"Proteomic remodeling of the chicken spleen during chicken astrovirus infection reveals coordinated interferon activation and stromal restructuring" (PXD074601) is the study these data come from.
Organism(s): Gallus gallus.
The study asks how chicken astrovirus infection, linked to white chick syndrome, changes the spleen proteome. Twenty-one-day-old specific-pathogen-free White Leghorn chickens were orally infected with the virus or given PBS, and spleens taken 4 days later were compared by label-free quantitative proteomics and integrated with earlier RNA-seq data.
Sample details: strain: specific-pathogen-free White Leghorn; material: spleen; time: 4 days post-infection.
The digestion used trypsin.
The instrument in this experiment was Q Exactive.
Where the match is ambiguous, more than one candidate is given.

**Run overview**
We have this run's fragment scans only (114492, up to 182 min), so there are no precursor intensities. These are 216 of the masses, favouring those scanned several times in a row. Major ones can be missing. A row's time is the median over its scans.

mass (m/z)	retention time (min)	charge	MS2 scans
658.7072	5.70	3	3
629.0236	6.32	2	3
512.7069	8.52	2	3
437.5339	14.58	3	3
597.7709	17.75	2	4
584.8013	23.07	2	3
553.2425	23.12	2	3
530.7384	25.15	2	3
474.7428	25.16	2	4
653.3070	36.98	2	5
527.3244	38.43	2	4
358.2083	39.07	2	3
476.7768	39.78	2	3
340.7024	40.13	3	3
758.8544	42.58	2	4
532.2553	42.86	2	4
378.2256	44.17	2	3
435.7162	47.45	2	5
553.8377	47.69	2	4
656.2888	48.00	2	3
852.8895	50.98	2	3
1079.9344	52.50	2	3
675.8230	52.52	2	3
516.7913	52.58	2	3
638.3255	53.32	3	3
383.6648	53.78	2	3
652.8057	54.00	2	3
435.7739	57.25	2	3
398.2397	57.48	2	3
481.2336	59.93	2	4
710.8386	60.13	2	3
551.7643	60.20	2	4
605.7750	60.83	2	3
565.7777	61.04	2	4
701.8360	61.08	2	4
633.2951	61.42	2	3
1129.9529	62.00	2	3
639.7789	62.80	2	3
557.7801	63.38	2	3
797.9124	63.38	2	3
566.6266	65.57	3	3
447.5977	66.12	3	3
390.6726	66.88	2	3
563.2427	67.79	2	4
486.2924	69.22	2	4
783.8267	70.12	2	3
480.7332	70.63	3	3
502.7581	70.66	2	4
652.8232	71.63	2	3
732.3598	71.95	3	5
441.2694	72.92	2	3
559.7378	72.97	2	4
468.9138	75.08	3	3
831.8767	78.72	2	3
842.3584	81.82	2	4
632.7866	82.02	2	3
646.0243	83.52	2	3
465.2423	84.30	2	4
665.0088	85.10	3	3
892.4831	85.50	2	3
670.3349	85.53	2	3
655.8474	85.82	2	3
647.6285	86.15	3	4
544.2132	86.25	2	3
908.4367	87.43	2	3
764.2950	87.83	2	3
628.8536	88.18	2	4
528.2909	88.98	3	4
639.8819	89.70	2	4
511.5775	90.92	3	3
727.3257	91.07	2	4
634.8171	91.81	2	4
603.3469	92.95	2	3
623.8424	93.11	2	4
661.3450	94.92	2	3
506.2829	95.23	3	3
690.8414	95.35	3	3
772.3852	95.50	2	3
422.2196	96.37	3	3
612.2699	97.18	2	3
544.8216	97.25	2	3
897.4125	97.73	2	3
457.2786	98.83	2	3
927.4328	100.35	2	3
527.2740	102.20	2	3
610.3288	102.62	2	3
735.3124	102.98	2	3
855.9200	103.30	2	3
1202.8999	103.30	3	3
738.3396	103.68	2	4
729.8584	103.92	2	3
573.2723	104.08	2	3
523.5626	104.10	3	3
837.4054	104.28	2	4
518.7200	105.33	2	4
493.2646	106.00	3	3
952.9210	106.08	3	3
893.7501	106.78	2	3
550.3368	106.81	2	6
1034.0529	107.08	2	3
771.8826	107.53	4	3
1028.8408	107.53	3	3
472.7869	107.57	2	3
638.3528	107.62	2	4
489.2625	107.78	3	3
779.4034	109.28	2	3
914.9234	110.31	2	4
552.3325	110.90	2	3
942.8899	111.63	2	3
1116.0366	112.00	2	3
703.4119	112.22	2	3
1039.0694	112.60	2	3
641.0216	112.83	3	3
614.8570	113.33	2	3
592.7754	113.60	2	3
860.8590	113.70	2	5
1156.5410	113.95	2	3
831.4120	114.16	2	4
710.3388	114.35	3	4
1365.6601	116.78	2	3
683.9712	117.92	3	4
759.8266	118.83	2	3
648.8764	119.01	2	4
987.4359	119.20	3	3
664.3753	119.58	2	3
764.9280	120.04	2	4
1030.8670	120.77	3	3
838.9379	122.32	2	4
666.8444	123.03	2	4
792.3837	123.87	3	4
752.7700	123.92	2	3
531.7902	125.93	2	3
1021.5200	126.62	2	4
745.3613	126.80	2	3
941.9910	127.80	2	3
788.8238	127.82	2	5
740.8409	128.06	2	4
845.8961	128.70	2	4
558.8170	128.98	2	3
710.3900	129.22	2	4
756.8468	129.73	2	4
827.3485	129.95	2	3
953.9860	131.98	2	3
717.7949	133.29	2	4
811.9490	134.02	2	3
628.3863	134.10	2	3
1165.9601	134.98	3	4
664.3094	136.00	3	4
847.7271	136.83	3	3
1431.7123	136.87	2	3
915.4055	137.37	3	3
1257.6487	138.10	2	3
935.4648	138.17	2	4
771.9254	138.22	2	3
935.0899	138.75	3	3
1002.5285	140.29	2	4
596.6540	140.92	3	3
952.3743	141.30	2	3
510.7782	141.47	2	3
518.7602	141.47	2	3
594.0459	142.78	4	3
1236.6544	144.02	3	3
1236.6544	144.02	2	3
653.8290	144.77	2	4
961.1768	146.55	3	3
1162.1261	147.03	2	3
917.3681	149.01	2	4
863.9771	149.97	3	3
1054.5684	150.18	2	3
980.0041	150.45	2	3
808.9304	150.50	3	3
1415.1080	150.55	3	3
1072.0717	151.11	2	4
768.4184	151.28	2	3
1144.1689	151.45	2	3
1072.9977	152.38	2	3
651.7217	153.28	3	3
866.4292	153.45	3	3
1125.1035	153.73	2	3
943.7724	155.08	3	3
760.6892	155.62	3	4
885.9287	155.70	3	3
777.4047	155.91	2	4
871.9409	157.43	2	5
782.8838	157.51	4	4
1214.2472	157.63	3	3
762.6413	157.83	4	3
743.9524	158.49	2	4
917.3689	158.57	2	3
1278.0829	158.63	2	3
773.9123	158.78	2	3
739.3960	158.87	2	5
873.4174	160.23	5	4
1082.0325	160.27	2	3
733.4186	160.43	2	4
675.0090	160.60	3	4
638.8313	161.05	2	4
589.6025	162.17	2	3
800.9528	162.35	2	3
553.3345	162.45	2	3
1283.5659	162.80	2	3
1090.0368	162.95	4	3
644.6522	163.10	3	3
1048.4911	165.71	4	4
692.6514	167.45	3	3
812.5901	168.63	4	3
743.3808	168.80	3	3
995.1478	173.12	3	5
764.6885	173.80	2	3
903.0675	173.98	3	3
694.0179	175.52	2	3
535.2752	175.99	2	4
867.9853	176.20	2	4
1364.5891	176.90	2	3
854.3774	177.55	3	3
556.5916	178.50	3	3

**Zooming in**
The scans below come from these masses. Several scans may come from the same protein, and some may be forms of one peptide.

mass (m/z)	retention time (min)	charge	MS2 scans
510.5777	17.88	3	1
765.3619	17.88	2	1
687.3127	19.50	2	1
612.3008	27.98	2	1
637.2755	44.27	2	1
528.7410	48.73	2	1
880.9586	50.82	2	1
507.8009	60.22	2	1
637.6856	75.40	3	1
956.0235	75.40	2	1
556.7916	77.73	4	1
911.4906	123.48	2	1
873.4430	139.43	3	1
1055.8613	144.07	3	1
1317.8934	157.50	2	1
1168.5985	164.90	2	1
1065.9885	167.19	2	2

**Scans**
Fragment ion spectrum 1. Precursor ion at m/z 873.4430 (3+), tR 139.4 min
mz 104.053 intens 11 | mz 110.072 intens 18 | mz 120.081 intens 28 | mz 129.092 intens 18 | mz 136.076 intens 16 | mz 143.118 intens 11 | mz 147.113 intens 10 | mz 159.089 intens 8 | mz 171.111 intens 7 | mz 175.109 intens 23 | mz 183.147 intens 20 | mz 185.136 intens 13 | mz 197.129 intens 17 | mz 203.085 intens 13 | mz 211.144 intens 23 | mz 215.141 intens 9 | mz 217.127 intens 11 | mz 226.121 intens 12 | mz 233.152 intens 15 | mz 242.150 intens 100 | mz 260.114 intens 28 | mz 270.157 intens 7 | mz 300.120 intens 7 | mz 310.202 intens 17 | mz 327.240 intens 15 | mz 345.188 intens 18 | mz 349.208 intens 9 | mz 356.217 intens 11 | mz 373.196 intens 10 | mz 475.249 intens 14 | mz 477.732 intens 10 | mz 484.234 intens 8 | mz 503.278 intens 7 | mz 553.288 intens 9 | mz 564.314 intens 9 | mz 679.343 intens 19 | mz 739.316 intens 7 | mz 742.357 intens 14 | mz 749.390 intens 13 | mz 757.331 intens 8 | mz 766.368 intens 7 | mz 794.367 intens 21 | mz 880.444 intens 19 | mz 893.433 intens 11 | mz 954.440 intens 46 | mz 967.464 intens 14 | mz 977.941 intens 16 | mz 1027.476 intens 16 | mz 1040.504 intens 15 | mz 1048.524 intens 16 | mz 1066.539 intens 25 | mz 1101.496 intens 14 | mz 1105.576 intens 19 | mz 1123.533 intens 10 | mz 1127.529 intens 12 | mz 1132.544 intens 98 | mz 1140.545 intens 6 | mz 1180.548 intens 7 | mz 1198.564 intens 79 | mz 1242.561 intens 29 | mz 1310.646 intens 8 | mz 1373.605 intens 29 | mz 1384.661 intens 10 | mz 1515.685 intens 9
Best match: AGLLPLVTGSGHMSVPFPDTYETTK (confident)
Protein: Signal peptidase complex subunit 3 (SPCS3, P28687)
Marked peaks: imm M at 104.05 | imm H at 110.07 | imm F at 120.08 | imm Y at 136.08 | int(GL-CO) at 143.12 | y(1) at 147.11 | int(GL) at 171.11 | y(3)^2 at 175.11 | int(LP-CO) at 183.15 | int(VP) at 197.13 | int(LP) at 211.14 | b(3) at 242.15 | y(3) at 349.21 | y(8)^2 at 477.73 | y(6) at 742.36 | y(8) at 954.44 | y(18)^2 at 977.94 | y(19)^2 at 1027.48 | y(9) at 1101.50 | y(21)-H2O^2 at 1123.53 | y(21)^2 at 1132.54 | y(10)-H2O at 1180.55 | y(10) at 1198.56 | y(12) at 1384.66 | y(13) at 1515.69

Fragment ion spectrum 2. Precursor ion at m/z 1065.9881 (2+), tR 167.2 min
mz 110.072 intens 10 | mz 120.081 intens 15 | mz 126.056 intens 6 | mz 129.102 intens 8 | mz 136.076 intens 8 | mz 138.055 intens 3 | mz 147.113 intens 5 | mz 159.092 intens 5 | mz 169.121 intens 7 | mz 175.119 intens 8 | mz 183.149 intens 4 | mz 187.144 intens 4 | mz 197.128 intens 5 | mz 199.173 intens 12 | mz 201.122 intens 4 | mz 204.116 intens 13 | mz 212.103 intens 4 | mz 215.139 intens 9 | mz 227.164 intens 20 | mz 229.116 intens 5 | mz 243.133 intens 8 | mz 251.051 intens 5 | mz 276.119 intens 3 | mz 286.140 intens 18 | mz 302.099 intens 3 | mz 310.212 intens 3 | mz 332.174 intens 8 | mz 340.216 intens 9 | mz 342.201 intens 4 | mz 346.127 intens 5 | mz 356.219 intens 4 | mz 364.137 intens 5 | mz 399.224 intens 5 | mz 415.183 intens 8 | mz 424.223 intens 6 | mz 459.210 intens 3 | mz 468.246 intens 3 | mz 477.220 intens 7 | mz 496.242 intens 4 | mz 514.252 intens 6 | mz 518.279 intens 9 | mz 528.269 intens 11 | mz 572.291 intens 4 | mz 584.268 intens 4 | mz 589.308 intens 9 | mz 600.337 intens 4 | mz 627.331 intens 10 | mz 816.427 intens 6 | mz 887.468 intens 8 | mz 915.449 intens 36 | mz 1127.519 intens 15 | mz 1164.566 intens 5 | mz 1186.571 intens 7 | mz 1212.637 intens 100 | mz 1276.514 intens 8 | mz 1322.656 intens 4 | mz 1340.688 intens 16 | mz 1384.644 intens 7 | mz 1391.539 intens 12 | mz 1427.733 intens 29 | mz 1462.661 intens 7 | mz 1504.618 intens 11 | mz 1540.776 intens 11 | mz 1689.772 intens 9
Best match: GDIIEVLDC[Methylthio]PDPNWWQGK (confident)
Protein: GRB2 related adaptor protein like (GRAPL, A0A8V0ZAJ6)
Marked peaks: y(1)-H2O at 129.10 | y(1) at 147.11 | imm W at 159.09 | b(3) at 286.14 | int(DII) at 342.20 | int(IIE) at 356.22 | b(4) at 399.22 | y(4) at 518.28 | b(5) at 528.27 | b(6) at 627.33 | y(7) at 915.45 | y(9) at 1127.52 | y(10) at 1276.51 | y(11) at 1391.54 | y(12) at 1504.62

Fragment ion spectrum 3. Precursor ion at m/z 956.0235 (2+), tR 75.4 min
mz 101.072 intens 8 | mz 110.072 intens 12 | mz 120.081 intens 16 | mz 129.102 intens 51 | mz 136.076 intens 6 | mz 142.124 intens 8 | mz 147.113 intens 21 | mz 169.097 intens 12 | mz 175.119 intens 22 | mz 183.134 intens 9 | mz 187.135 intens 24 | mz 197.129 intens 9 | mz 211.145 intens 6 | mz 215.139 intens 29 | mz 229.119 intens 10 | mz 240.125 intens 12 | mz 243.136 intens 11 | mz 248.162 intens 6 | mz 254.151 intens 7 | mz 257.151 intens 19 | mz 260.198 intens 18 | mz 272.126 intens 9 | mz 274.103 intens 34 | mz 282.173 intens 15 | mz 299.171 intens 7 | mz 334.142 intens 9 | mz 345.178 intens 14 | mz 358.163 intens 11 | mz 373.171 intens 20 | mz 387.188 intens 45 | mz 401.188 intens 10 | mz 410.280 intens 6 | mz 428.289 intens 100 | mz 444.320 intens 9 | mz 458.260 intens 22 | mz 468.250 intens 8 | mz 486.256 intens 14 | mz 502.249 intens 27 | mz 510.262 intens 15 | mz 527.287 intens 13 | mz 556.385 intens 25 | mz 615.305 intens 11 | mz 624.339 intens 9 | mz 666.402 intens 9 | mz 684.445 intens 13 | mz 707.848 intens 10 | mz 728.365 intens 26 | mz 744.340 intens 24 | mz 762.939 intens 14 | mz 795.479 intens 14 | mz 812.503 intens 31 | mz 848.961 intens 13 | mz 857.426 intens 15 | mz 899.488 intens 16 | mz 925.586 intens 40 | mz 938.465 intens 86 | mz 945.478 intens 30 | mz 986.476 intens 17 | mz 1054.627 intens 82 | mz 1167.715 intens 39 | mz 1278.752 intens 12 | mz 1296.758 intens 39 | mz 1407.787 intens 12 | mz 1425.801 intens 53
Best match: LTGDVEEIEIQQKPALK (confident)
Protein: Cleavage and polyadenylation specificity factor subunit 3 (CPSF3, A0A8V0XIQ7)
Marked peaks: imm Q at 101.07 | y(1)-H2O at 129.10 | y(1) at 147.11 | int(PA) at 169.10 | b(2)-H2O at 197.13 | b(2) at 215.14 | int(VE) at 229.12 | int(EI) at 243.14 | b(3)-H2O at 254.15 | y(2) at 260.20 | int(GDV) at 272.13 | int(TGD) at 274.10 | int(VEE) at 358.16 | int(TGDV) at 373.17 | b(4) at 387.19 | y(4)-H2O at 410.28 | y(4) at 428.29 | a(5) at 458.26 | b(5)-H2O at 468.25 | b(5) at 486.26 | y(5) at 556.39 | b(6) at 615.31 | y(6) at 684.45 | b(7) at 744.34 | y(13)^2 at 762.94 | y(7)-NH3 at 795.48 | y(7) at 812.50 | y(15)^2 at 848.96 | b(8) at 857.43 | y(16)^2 at 899.49 | y(8) at 925.59 | b(9) at 986.48 | y(9) at 1054.63 | y(10) at 1167.72 | y(11)-H2O at 1278.75 | y(11) at 1296.76 | y(12)-H2O at 1407.79 | y(12) at 1425.80

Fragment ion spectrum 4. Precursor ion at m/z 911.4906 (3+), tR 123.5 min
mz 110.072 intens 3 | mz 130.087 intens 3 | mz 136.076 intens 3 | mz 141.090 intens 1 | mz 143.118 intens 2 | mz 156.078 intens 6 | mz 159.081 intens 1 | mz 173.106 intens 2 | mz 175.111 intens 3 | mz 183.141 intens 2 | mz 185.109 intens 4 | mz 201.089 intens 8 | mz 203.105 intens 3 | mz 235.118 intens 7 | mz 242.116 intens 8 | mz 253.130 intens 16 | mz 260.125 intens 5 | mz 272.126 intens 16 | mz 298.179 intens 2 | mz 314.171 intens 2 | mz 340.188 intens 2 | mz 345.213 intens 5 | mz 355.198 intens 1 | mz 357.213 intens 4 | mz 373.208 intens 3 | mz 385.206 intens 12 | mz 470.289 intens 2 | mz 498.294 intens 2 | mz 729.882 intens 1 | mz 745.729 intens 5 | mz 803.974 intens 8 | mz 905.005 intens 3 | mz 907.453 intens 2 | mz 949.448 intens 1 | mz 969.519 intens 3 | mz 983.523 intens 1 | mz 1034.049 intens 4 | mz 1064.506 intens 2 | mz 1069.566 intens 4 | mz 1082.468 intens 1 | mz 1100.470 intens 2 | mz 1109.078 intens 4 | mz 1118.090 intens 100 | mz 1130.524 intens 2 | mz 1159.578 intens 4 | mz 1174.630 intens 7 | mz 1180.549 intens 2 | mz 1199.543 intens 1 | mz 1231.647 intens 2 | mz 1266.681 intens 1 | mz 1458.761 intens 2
Best match: AEALIPAEESDQLLIRPLGAGQEVGR (probable)
Protein: Cleavage and polyadenylation specificity factor subunit 3 (CPSF3, A0A8V0XIQ7)
Marked peaks: b(2) at 201.09 | b(3) at 272.13 | int(EAL) at 314.17 | a(4) at 357.21 | b(4) at 385.21 | b(5) at 498.29 | y(15)^2 at 803.97 | y(17)^2 at 905.01 | y(18)^2 at 969.52 | y(10) at 983.52 | y(19)^2 at 1034.05 | y(20)^2 at 1069.57 | y(21)-H2O^2 at 1109.08 | y(21)^2 at 1118.09 | y(22)^2 at 1174.63 | y(24)^2 at 1266.68

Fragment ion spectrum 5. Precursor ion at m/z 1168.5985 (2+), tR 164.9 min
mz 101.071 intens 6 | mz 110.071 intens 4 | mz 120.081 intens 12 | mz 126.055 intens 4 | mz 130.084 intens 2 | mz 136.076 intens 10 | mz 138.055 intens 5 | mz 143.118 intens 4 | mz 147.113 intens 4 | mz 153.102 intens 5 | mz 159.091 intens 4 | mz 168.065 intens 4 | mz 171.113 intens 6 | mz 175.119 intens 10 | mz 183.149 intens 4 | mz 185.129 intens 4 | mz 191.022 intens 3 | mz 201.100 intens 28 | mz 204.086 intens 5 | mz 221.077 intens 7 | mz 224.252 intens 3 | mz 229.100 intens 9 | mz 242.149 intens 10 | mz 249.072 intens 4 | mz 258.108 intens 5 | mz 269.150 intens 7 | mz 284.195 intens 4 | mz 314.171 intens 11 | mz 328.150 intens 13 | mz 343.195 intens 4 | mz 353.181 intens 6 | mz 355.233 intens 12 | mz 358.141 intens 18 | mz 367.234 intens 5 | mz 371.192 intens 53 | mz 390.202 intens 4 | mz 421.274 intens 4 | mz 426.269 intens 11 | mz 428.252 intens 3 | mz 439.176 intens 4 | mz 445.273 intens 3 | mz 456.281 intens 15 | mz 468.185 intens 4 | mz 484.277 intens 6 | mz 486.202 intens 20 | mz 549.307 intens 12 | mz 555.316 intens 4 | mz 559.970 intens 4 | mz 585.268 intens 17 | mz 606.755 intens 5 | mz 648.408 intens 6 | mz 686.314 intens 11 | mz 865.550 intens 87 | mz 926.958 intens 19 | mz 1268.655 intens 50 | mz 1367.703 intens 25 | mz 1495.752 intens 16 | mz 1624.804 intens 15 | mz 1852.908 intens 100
Best match: AELGIPMEQVTPEEIFYLTR (probable)
Protein: isopentenyl-diphosphate Delta-isomerase (IDI2, A0A8V0XM86)
Marked peaks: imm Q at 101.07 | imm F at 120.08 | imm Y at 136.08 | int(LG-CO) at 143.12 | int(LG) at 171.11 | y(1) at 175.12 | int(PM) at 229.10 | int(EQ) at 258.11 | int(LGI) at 284.20 | b(3) at 314.17 | int(TPE) at 328.15 | a(4) at 343.20 | b(4)-H2O at 353.18 | int(PME) at 358.14 | b(4) at 371.19 | int(EIF) at 390.20 | a(5) at 456.28 | b(5) at 484.28 | int(PMEQ) at 486.20 | int(PMEQV) at 585.27 | int(PMEQVT) at 686.31 | y(15)^2 at 926.96 | y(10) at 1268.66 | y(11) at 1367.70 | y(12) at 1495.75 | y(13) at 1624.80 | y(15) at 1852.91

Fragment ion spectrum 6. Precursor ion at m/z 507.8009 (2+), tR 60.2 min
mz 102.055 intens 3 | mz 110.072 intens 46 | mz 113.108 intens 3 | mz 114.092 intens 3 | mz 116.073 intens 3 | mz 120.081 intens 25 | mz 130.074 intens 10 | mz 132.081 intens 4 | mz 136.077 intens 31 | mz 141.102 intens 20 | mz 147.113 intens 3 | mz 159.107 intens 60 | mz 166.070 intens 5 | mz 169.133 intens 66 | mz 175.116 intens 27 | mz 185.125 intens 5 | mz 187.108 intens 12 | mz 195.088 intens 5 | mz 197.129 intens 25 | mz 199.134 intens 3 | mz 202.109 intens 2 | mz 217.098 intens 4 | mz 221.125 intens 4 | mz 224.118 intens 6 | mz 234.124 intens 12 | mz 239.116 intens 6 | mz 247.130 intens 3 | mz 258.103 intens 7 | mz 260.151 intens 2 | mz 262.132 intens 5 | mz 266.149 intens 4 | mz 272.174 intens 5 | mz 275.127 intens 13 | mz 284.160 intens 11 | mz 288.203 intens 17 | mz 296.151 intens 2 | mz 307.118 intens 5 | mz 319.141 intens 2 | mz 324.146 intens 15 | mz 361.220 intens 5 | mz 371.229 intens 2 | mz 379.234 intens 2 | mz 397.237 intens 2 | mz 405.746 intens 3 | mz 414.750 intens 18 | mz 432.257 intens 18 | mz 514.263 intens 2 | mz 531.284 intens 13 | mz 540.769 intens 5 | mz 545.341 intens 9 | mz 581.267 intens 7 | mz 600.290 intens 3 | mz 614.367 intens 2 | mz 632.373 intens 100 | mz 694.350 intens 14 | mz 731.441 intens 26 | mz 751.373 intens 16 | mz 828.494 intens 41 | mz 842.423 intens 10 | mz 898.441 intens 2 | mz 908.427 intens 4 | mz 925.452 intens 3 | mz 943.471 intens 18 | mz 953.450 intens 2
Best match: SVPVSIAVSR (confident)
Protein: Signal peptidase complex subunit 3 (SPCS3, P28687)
Marked peaks: b(2) at 187.11 | b(3)-H2O at 266.15 | b(3) at 284.16 | y(3) at 361.22 | int(VSIA) at 371.23 | y(8)-H2O^2 at 405.75 | y(8)^2 at 414.75 | y(4) at 432.26 | y(5) at 545.34 | y(6)-H2O at 614.37 | y(6) at 632.37 | y(7) at 731.44 | y(8) at 828.49

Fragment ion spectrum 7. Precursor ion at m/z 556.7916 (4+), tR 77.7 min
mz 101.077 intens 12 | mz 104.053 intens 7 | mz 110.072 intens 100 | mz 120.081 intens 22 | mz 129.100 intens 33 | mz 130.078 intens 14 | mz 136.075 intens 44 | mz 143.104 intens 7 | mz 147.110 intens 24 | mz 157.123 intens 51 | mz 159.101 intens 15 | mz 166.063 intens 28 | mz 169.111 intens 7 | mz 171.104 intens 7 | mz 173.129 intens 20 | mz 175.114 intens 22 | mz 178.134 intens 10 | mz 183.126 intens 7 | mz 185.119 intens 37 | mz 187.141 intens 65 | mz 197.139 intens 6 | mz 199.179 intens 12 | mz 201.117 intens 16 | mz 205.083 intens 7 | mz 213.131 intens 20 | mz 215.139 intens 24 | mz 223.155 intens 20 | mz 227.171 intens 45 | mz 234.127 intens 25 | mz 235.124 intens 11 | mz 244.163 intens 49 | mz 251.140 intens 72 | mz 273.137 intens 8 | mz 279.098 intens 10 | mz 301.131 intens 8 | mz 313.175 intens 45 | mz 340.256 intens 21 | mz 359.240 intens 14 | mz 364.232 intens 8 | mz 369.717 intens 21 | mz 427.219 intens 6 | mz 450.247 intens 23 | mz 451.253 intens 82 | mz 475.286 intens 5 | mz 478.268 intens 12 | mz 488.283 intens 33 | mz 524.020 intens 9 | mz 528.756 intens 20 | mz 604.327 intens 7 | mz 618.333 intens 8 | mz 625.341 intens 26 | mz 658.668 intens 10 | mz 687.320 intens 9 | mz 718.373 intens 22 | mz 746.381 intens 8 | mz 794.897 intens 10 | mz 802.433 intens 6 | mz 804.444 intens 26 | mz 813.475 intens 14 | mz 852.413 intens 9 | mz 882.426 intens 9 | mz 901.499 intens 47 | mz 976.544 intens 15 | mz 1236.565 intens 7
Best match: LHLGNTPHSLTEADIHELAR (probable)
Protein: a variant or close relative of vesicle-fusing ATPase (VPS4B, A0A8V0Y6A4)
Marked peaks: imm H at 110.07 | a(2) at 223.16 | y(5)^2 at 313.18 | y(3) at 359.24 | b(3) at 364.23 | y(6)^2 at 369.72 | b(8)-NH3^2 at 427.22 | y(4) at 488.28 | b(6)-H2O at 618.33 | y(5) at 625.34 | y(18)^3 at 658.67 | y(13)^2 at 746.38

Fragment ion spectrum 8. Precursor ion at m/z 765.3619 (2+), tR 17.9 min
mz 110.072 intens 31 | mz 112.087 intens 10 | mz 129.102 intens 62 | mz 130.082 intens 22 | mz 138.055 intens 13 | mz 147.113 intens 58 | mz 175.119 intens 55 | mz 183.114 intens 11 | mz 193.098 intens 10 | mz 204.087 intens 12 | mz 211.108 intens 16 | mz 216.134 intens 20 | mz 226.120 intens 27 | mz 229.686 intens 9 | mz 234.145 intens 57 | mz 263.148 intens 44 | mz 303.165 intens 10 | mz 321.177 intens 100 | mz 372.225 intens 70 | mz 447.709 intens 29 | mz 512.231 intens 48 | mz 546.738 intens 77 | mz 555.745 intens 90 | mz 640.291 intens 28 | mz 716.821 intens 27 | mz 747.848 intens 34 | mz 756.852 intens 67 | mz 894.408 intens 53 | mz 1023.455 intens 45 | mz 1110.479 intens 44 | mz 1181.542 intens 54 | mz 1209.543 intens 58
Best match: RLHENEDESVSSK (confident)
Protein: Serine/threonine-protein kinase Chk2 (CHEK2, A1EAT1)
Marked peaks: imm H at 110.07 | imm R-NH3 at 112.09 | y(1)-H2O at 129.10 | y(1) at 147.11 | y(2)-H2O at 216.13 | y(2) at 234.15 | y(3)-H2O at 303.17 | y(3) at 321.18 | b(7)^2 at 447.71 | b(8)^2 at 512.23 | b(9)-H2O^2 at 546.74 | b(9)^2 at 555.75 | b(11)-NH3^2 at 640.29 | parent-NH3^2 at 756.85 | b(7) at 894.41 | b(8) at 1023.46 | b(9) at 1110.48 | b(10) at 1209.54

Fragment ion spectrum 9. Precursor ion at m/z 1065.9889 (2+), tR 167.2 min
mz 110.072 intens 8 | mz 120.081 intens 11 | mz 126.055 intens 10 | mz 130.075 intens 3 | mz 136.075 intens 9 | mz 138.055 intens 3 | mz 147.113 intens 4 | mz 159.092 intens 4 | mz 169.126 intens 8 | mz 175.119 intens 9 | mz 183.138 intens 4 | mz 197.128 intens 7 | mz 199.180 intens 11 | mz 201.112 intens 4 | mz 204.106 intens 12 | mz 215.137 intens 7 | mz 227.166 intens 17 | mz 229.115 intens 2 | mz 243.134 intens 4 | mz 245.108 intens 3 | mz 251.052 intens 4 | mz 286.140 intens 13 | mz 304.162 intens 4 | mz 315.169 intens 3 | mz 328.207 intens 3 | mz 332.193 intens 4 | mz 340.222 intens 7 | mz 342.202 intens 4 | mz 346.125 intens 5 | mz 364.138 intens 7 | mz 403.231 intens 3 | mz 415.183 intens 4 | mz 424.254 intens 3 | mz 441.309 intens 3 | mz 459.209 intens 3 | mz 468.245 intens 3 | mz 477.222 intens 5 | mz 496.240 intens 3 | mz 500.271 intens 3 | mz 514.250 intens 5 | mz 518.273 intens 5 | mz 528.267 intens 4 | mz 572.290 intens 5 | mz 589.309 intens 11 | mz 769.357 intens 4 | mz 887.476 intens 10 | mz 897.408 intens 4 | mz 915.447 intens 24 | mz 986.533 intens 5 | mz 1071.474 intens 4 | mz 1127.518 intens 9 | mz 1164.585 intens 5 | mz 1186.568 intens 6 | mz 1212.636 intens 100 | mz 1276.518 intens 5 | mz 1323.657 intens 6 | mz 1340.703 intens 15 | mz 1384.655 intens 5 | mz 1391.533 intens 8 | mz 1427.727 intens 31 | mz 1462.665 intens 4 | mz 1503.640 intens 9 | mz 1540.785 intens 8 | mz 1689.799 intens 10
The same precursor as scan 2 and at about the same time. The peaks in common include that scan's b(3), b(5), y(1), y(4), y(7), y(9) and y(10).
Best match: GDIIEVLDC[Methylthio]PDPNWWQGK (confident)
Protein: GRB2 related adaptor protein like (GRAPL, A0A8V0ZAJ6)
Marked peaks: y(1) at 147.11 | imm W at 159.09 | b(3) at 286.14 | y(3)-NH3 at 315.17 | y(3) at 332.19 | a(5) at 500.27 | y(4) at 518.27 | b(5) at 528.27 | y(7) at 915.45 | y(9) at 1127.52 | y(10) at 1276.52

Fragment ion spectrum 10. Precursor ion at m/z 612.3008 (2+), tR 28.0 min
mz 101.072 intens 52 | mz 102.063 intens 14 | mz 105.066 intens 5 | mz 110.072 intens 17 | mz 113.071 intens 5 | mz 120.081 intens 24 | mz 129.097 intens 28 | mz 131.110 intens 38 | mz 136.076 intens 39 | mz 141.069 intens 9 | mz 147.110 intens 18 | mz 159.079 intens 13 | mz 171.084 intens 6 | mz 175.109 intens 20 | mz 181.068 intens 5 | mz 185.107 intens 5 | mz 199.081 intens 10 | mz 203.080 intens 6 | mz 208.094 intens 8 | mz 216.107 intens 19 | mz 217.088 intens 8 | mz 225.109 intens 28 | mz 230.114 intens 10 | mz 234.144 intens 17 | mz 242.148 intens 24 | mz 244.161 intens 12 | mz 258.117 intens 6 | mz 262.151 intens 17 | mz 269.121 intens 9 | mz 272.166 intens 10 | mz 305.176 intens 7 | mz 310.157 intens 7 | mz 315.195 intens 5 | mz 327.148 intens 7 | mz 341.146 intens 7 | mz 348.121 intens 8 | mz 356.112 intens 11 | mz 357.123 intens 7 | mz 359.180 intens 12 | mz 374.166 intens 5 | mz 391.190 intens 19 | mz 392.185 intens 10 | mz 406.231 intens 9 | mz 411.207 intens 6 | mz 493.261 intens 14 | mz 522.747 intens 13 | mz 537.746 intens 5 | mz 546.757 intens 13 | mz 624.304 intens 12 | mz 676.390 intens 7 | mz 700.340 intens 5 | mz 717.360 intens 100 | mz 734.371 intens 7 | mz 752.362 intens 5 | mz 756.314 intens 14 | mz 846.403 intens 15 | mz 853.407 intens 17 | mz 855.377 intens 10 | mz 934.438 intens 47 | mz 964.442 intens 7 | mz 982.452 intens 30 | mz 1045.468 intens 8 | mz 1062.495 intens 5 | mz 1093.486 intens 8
Best match: LQETQMSTASK (confident)
Protein: Homeobox protein cut-like (CUX1, A0A8V1AMZ7)
Marked peaks: imm Q at 101.07 | y(1) at 147.11 | y(2) at 234.14 | b(2) at 242.15 | y(4) at 406.23 | y(5) at 493.26 | y(10)-H2O^2 at 546.76 | y(6) at 624.30 | y(7) at 752.36 | y(8) at 853.41 | y(9)-H2O at 964.44 | y(9) at 982.45 | y(10)-NH3 at 1093.49

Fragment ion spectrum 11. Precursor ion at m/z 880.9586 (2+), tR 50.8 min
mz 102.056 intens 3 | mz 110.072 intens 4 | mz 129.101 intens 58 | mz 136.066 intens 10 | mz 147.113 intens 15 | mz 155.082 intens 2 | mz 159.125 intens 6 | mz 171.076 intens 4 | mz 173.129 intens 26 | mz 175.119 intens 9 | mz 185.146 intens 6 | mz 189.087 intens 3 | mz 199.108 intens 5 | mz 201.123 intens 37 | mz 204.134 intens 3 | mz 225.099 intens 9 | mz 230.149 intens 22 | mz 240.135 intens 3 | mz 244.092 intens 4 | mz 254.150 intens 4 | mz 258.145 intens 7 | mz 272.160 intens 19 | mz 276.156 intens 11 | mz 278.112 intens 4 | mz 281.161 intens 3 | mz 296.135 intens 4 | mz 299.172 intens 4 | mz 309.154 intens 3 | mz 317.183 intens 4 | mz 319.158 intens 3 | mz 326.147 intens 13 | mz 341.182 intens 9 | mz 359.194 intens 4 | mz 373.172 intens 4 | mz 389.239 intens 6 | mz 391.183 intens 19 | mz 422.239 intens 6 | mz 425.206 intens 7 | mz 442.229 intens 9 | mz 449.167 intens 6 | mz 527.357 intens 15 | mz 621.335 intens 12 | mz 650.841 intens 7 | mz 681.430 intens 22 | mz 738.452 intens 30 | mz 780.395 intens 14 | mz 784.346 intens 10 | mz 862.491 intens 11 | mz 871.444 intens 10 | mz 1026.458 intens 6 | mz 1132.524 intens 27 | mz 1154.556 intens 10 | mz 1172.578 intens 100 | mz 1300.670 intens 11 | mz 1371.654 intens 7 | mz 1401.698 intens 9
Best match: SLASTKPTVNEQDLEK picked at isotope +1 (confident)
Protein: vesicle-fusing ATPase (VPS4B, A0A8V0Y6A4)
Marked peaks: imm E at 102.06 | y(1)-H2O at 129.10 | y(1) at 147.11 | int(ST-H2O) at 171.08 | a(2) at 173.13 | int(ST) at 189.09 | int(PT) at 199.11 | b(2) at 201.12 | int(TK) at 230.15 | int(NE) at 244.09 | b(3)-H2O at 254.15 | y(2)-H2O at 258.15 | b(3) at 272.16 | y(2) at 276.16 | int(STK-H2O) at 299.17 | int(STK) at 317.18 | b(4)-H2O at 341.18 | b(4) at 359.19 | y(3) at 389.24 | b(5)-H2O at 442.23 | y(11)^2 at 650.84 | y(14)^2 at 780.40 | parent-H2O^2 at 871.44 | y(10)-H2O at 1154.56 | y(10) at 1172.58 | y(11) at 1300.67

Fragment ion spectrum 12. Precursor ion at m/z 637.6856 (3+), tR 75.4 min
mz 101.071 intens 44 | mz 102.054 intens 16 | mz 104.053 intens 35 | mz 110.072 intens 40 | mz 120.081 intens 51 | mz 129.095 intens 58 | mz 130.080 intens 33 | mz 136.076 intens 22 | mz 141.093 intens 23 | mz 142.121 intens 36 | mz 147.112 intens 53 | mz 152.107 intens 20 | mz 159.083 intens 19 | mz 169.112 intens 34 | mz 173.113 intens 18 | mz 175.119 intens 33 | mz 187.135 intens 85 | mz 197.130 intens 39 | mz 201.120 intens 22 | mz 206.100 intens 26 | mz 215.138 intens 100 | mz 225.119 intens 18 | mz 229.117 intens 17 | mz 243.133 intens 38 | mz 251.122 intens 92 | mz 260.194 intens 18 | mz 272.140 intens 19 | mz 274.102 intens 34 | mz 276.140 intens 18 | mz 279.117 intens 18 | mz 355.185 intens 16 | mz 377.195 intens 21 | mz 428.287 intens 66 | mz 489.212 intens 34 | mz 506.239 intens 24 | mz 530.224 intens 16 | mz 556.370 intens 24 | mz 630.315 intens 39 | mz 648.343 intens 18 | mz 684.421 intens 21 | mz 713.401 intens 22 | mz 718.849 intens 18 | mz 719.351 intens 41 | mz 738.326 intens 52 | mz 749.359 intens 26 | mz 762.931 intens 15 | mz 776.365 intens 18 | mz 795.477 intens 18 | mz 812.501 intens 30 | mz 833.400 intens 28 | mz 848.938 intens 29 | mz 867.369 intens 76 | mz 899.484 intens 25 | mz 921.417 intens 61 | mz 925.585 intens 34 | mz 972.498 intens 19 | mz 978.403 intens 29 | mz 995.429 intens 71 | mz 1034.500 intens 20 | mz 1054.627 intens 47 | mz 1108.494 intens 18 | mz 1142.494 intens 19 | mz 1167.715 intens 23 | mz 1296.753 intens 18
The same neutral mass as scan 3, in a different charge state and at about the same time. Shared peaks include that scan's y(4), y(7), y(8), y(9), y(10), y(11), y(13)^2 and y(16)^2.
Best match: LTGDVEEIEIQQKPALK (confident)
Protein: Cleavage and polyadenylation specificity factor subunit 3 (CPSF3, A0A8V0XIQ7)
Marked peaks: imm Q at 101.07 | imm E at 102.05 | y(1) at 147.11 | b(2)-H2O at 197.13 | b(2) at 215.14 | y(2) at 260.19 | int(TGD) at 274.10 | y(4) at 428.29 | y(12)^2 at 713.40 | y(13)^2 at 762.93 | y(7)-NH3 at 795.48 | y(7) at 812.50 | y(16)^2 at 899.48 | y(8) at 925.59 | y(9) at 1054.63 | y(10) at 1167.72 | y(11) at 1296.75

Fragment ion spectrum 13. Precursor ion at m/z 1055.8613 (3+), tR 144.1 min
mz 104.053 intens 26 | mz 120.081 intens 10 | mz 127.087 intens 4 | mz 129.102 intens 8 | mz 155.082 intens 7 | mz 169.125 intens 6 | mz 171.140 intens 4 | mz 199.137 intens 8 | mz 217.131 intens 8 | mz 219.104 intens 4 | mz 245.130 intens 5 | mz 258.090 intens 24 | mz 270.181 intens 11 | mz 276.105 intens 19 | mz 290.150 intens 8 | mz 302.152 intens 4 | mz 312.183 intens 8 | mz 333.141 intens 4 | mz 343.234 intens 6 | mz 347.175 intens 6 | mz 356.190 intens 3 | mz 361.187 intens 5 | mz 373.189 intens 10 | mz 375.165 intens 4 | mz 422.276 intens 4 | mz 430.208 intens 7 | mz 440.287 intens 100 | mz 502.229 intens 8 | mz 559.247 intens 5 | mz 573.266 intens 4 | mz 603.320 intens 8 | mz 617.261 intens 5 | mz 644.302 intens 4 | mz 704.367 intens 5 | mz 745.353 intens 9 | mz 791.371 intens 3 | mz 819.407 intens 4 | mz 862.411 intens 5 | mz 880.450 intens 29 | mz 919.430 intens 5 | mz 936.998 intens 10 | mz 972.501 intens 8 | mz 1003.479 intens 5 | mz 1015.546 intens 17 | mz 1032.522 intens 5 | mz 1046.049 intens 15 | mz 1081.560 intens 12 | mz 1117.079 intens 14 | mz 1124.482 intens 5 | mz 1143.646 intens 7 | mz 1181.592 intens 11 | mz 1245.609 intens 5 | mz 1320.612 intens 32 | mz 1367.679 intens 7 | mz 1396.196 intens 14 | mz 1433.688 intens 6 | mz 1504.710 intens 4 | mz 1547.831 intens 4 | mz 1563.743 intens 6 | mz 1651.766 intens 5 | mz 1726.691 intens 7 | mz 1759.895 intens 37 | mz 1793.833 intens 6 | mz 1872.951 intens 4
Best match: GSMVGPFQEAAFALPVSSMDKPVYTDPPVK (confident)
Protein: Peptidyl-prolyl cis-trans isomerase (PIN4, F1NCD7)
Marked peaks: imm M at 104.05 | imm F at 120.08 | int(GP-CO) at 127.09 | y(1)-H2O at 129.10 | int(GP) at 155.08 | b(3)-H2O at 258.09 | b(3) at 276.11 | int(AAF) at 290.15 | int(GPF) at 302.15 | y(3) at 343.23 | a(4) at 347.18 | int(AAFA) at 361.19 | int(PFQ) at 373.19 | b(4) at 375.17 | y(4)-H2O at 422.28 | int(GPFQ) at 430.21 | y(4) at 440.29 | int(PFQE) at 502.23 | int(PFQEA) at 573.27 | int(PVSSMD) at 617.26 | int(PFQEAA) at 644.30 | y(16)^2 at 880.45 | y(17)^2 at 937.00 | y(18)^2 at 972.50 | y(9) at 1015.55 | y(19)^2 at 1046.05 | y(20)^2 at 1081.56 | y(21)^2 at 1117.08 | y(10) at 1143.65 | y(22)^2 at 1181.59 | y(23)^2 at 1245.61 | y(25)^2 at 1367.68 | y(26)^2 at 1396.20 | y(14) at 1563.74 | y(16) at 1759.90 | y(17) at 1872.95

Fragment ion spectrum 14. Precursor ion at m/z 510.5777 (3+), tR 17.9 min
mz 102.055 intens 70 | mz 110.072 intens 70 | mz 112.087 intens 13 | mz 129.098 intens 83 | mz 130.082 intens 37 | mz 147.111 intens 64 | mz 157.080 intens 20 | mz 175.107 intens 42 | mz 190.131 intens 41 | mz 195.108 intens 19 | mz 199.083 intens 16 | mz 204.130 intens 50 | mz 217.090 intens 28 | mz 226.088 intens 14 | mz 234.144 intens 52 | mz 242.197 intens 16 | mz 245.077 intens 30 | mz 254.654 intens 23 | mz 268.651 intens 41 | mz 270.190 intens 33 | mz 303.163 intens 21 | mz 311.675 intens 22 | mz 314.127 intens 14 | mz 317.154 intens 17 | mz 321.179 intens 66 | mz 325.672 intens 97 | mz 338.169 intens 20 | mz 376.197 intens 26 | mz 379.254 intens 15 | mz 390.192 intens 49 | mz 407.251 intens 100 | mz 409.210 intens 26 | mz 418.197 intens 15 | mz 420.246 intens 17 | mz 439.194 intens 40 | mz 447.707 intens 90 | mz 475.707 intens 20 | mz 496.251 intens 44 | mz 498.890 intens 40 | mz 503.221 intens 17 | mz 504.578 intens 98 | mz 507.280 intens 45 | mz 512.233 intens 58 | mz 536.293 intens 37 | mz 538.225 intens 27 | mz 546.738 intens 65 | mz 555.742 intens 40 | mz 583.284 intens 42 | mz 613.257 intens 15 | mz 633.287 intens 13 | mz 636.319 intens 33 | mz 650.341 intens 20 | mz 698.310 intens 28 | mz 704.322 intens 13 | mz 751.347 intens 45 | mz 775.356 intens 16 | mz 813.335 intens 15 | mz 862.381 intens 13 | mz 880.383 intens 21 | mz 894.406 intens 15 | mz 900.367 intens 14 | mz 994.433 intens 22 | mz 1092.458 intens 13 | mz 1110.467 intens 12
Same neutral mass as scan 8, at another charge and at about the same time. Shared peaks include scan 8's b(7), b(7)^2, b(8)^2, b(9), b(9)^2, y(1), y(2) and y(3).
Best match: RLHENEDESVSSK (confident)
Protein: Serine/threonine-protein kinase Chk2 (CHEK2, A1EAT1)
Marked peaks: imm E at 102.06 | imm H at 110.07 | imm R-NH3 at 112.09 | y(1) at 147.11 | b(3)^2 at 204.13 | y(2) at 234.14 | a(2) at 242.20 | int(ED) at 245.08 | b(4)^2 at 268.65 | b(2) at 270.19 | y(3)-H2O at 303.16 | b(5)-NH3^2 at 317.15 | y(3) at 321.18 | b(5)^2 at 325.67 | a(3) at 379.25 | b(6)^2 at 390.19 | b(3) at 407.25 | y(4) at 420.25 | b(7)-NH3^2 at 439.19 | b(7)^2 at 447.71 | b(8)-H2O^2 at 503.22 | parent-H2O^3 at 504.58 | y(5) at 507.28 | b(8)^2 at 512.23 | b(4) at 536.29 | b(9)-H2O^2 at 546.74 | b(9)^2 at 555.74 | y(6) at 636.32 | b(5) at 650.34 | y(7) at 751.35 | y(8)-H2O at 862.38 | y(8) at 880.38 | b(7) at 894.41 | y(9) at 994.43 | b(9)-H2O at 1092.46 | b(9) at 1110.47
Another precursor seems to contribute: IGHHSTSDDSSAYR/3 at m/z 511.56, with y(4) at 496.25 | y(5) at 583.28 | y(6) at 698.31 | y(7) at 813.34 | y(8) at 900.37

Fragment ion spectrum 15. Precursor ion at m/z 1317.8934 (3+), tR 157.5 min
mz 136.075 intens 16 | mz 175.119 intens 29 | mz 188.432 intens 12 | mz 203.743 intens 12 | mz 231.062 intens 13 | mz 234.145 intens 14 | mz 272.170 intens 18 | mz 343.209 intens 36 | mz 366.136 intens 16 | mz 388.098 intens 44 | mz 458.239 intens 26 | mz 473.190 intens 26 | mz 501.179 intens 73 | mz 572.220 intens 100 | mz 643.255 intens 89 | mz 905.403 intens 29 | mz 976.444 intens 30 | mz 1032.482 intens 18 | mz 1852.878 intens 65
Best match: unidentified

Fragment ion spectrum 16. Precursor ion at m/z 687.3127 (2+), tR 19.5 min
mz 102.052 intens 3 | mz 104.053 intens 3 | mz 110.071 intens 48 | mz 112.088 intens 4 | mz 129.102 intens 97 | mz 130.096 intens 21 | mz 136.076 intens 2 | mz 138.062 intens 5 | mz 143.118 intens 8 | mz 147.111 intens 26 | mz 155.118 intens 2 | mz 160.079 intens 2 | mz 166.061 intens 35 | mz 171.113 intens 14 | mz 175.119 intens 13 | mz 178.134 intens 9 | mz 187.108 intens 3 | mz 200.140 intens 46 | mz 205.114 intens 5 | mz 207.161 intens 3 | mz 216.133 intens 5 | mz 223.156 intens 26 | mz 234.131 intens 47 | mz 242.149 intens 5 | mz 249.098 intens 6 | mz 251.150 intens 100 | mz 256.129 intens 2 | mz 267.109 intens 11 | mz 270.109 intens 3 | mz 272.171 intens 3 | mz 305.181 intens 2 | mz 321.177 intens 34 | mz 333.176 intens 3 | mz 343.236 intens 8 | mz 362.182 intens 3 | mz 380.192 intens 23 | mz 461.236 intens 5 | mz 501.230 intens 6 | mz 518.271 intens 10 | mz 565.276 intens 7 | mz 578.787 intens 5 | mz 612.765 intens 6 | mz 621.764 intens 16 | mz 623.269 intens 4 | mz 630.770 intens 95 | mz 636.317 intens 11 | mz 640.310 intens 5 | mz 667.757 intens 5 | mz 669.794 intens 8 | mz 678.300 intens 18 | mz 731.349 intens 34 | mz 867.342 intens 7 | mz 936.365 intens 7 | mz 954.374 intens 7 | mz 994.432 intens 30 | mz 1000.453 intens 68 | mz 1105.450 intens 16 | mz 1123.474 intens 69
Against scan 8, the neutral mass is about 156.10 Da lighter. Shared peaks include that scan's y(1) and y(3). Shifted by that mass: scan 8's b(8) to 867.34 (b(7) here), b(9) to 954.37 (b(8) here).
Best match: LHENEDESVSSK (confident)
Protein: Serine/threonine-protein kinase Chk2 (CHEK2, A1EAT1)
Marked peaks: imm H at 110.07 | y(1)-H2O at 129.10 | y(1) at 147.11 | int(SV) at 187.11 | y(2)-H2O at 216.13 | a(2) at 223.16 | int(HE-H2O) at 249.10 | b(2) at 251.15 | int(HE) at 267.11 | y(3) at 321.18 | b(3)-H2O at 362.18 | b(3) at 380.19 | y(11)-H2O^2 at 621.76 | b(5) at 623.27 | y(11)^2 at 630.77 | y(6) at 636.32 | parent-H2O^2 at 678.30 | b(7) at 867.34 | b(8)-H2O at 936.37 | b(8) at 954.37 | y(9) at 994.43 | y(10)-H2O at 1105.45 | y(10) at 1123.47

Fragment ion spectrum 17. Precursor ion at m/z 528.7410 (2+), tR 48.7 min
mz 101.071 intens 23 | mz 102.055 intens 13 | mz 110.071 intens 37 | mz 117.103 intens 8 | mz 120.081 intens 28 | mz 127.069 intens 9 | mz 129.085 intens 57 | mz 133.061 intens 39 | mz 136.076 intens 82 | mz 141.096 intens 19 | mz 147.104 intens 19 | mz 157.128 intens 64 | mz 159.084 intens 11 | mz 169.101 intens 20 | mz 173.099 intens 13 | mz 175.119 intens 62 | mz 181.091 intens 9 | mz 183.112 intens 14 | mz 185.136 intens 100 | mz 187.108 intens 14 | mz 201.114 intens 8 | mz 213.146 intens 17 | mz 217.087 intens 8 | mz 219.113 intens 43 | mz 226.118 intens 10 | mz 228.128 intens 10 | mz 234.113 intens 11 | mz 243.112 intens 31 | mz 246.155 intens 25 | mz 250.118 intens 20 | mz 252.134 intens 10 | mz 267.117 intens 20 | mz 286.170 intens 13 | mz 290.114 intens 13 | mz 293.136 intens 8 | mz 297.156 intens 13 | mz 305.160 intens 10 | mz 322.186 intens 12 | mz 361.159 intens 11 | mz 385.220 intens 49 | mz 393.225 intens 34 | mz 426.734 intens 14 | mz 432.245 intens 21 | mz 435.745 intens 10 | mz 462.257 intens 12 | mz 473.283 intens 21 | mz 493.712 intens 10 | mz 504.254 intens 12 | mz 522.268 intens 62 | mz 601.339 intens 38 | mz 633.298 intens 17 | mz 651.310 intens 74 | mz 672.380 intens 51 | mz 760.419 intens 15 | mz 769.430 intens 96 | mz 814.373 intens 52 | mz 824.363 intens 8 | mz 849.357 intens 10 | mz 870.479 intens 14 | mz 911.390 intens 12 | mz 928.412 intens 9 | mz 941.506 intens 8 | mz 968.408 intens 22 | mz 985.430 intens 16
Best match: AGNYEEAFR (confident)
Protein: vesicle-fusing ATPase (VPS4B, A0A8V0Y6A4)
Marked peaks: a(2) at 101.07 | imm E at 102.06 | imm F at 120.08 | imm Y at 136.08 | y(1) at 175.12 | b(3) at 243.11 | y(2)-NH3 at 305.16 | y(2) at 322.19 | y(3) at 393.23 | y(4)-H2O at 504.25 | y(4) at 522.27 | y(5)-H2O at 633.30 | y(5) at 651.31 | y(6) at 814.37 | y(7)-NH3 at 911.39 | y(7) at 928.41 | y(8)-NH3 at 968.41 | y(8) at 985.43
Another precursor seems to contribute: LATPAQLNAR/2 at m/z 527.80, with y(2) at 246.16 | y(4) at 473.28 | y(5) at 601.34 | y(6) at 672.38 | y(7) at 769.43 | y(8) at 870.48

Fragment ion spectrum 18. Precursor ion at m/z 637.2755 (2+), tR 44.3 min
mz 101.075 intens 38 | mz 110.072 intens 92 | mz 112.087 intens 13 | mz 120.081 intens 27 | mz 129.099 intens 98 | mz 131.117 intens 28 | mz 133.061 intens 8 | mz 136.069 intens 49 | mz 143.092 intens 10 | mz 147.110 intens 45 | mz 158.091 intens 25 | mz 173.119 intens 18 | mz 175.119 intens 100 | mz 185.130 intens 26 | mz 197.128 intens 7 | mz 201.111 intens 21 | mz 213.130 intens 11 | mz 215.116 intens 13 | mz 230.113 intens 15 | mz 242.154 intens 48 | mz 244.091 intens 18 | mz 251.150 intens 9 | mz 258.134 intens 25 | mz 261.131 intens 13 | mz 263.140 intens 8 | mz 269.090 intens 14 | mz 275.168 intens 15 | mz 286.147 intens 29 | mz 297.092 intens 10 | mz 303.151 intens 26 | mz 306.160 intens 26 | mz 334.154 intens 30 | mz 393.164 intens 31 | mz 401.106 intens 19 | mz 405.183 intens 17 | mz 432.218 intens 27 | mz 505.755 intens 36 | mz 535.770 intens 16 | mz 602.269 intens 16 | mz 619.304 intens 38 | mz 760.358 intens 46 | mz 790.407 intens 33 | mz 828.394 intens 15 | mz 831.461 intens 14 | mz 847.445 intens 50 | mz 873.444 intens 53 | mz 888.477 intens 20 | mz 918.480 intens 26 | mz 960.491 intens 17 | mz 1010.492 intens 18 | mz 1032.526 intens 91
Best match: NC[Methylthio]HLNENIDR (likely)
Protein: isopentenyl-diphosphate Delta-isomerase (IDI2, A0A8V0XM86), if the peptide is right
Marked peaks: imm H at 110.07 | imm R-NH3 at 112.09 | y(1)-NH3 at 158.09 | y(1) at 175.12 | b(3) at 401.11 | y(8)^2 at 505.76 | y(6) at 760.36 | y(7) at 873.44

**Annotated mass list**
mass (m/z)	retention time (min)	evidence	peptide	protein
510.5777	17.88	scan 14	RLHENEDESVSSK	CHEK2
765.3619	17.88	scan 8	RLHENEDESVSSK	CHEK2
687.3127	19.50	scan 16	LHENEDESVSSK	CHEK2
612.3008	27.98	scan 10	LQETQMSTASK	CUX1
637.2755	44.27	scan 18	NC[Methylthio]HLNENIDR (uncertain)	IDI2, if the peptide is right
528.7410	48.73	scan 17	AGNYEEAFR	VPS4B
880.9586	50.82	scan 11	SLASTKPTVNEQDLEK picked at isotope +1	VPS4B
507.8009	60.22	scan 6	SVPVSIAVSR	SPCS3
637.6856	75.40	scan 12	LTGDVEEIEIQQKPALK	CPSF3
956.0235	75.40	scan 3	LTGDVEEIEIQQKPALK	CPSF3
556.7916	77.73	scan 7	LHLGNTPHSLTEADIHELAR	a variant or close relative of VPS4B
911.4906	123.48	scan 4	AEALIPAEESDQLLIRPLGAGQEVGR	CPSF3
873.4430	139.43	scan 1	AGLLPLVTGSGHMSVPFPDTYETTK	SPCS3
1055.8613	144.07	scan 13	GSMVGPFQEAAFALPVSSMDKPVYTDPPVK	PIN4
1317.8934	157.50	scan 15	unlabelled	-
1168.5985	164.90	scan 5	AELGIPMEQVTPEEIFYLTR	IDI2
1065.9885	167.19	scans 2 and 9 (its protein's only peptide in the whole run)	GDIIEVLDC[Methylthio]PDPNWWQGK	GRAPL (rests on one peptide)

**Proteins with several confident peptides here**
- Scans 1 and 6: 2 peptides of Signal peptidase complex subunit 3 (SPCS3, P28687). These scans cover residues 36-45 and 154-178 of its 180 residues.
- Scans 3, 4 and 12: 2 peptides of Cleavage and polyadenylation specificity factor subunit 3 (CPSF3, A0A8V0XIQ7). These scans cover residues 6-31 and 537-553 of its 689 residues.
- Scans 7, 11 and 17: 3 peptides of vesicle-fusing ATPase (VPS4B, A0A8V0Y6A4) or of its close relatives.
- Scans 8, 14 and 16: 2 peptides of Serine/threonine-protein kinase Chk2 (CHEK2, A1EAT1). These scans cover residues 498-510 of its 522 residues.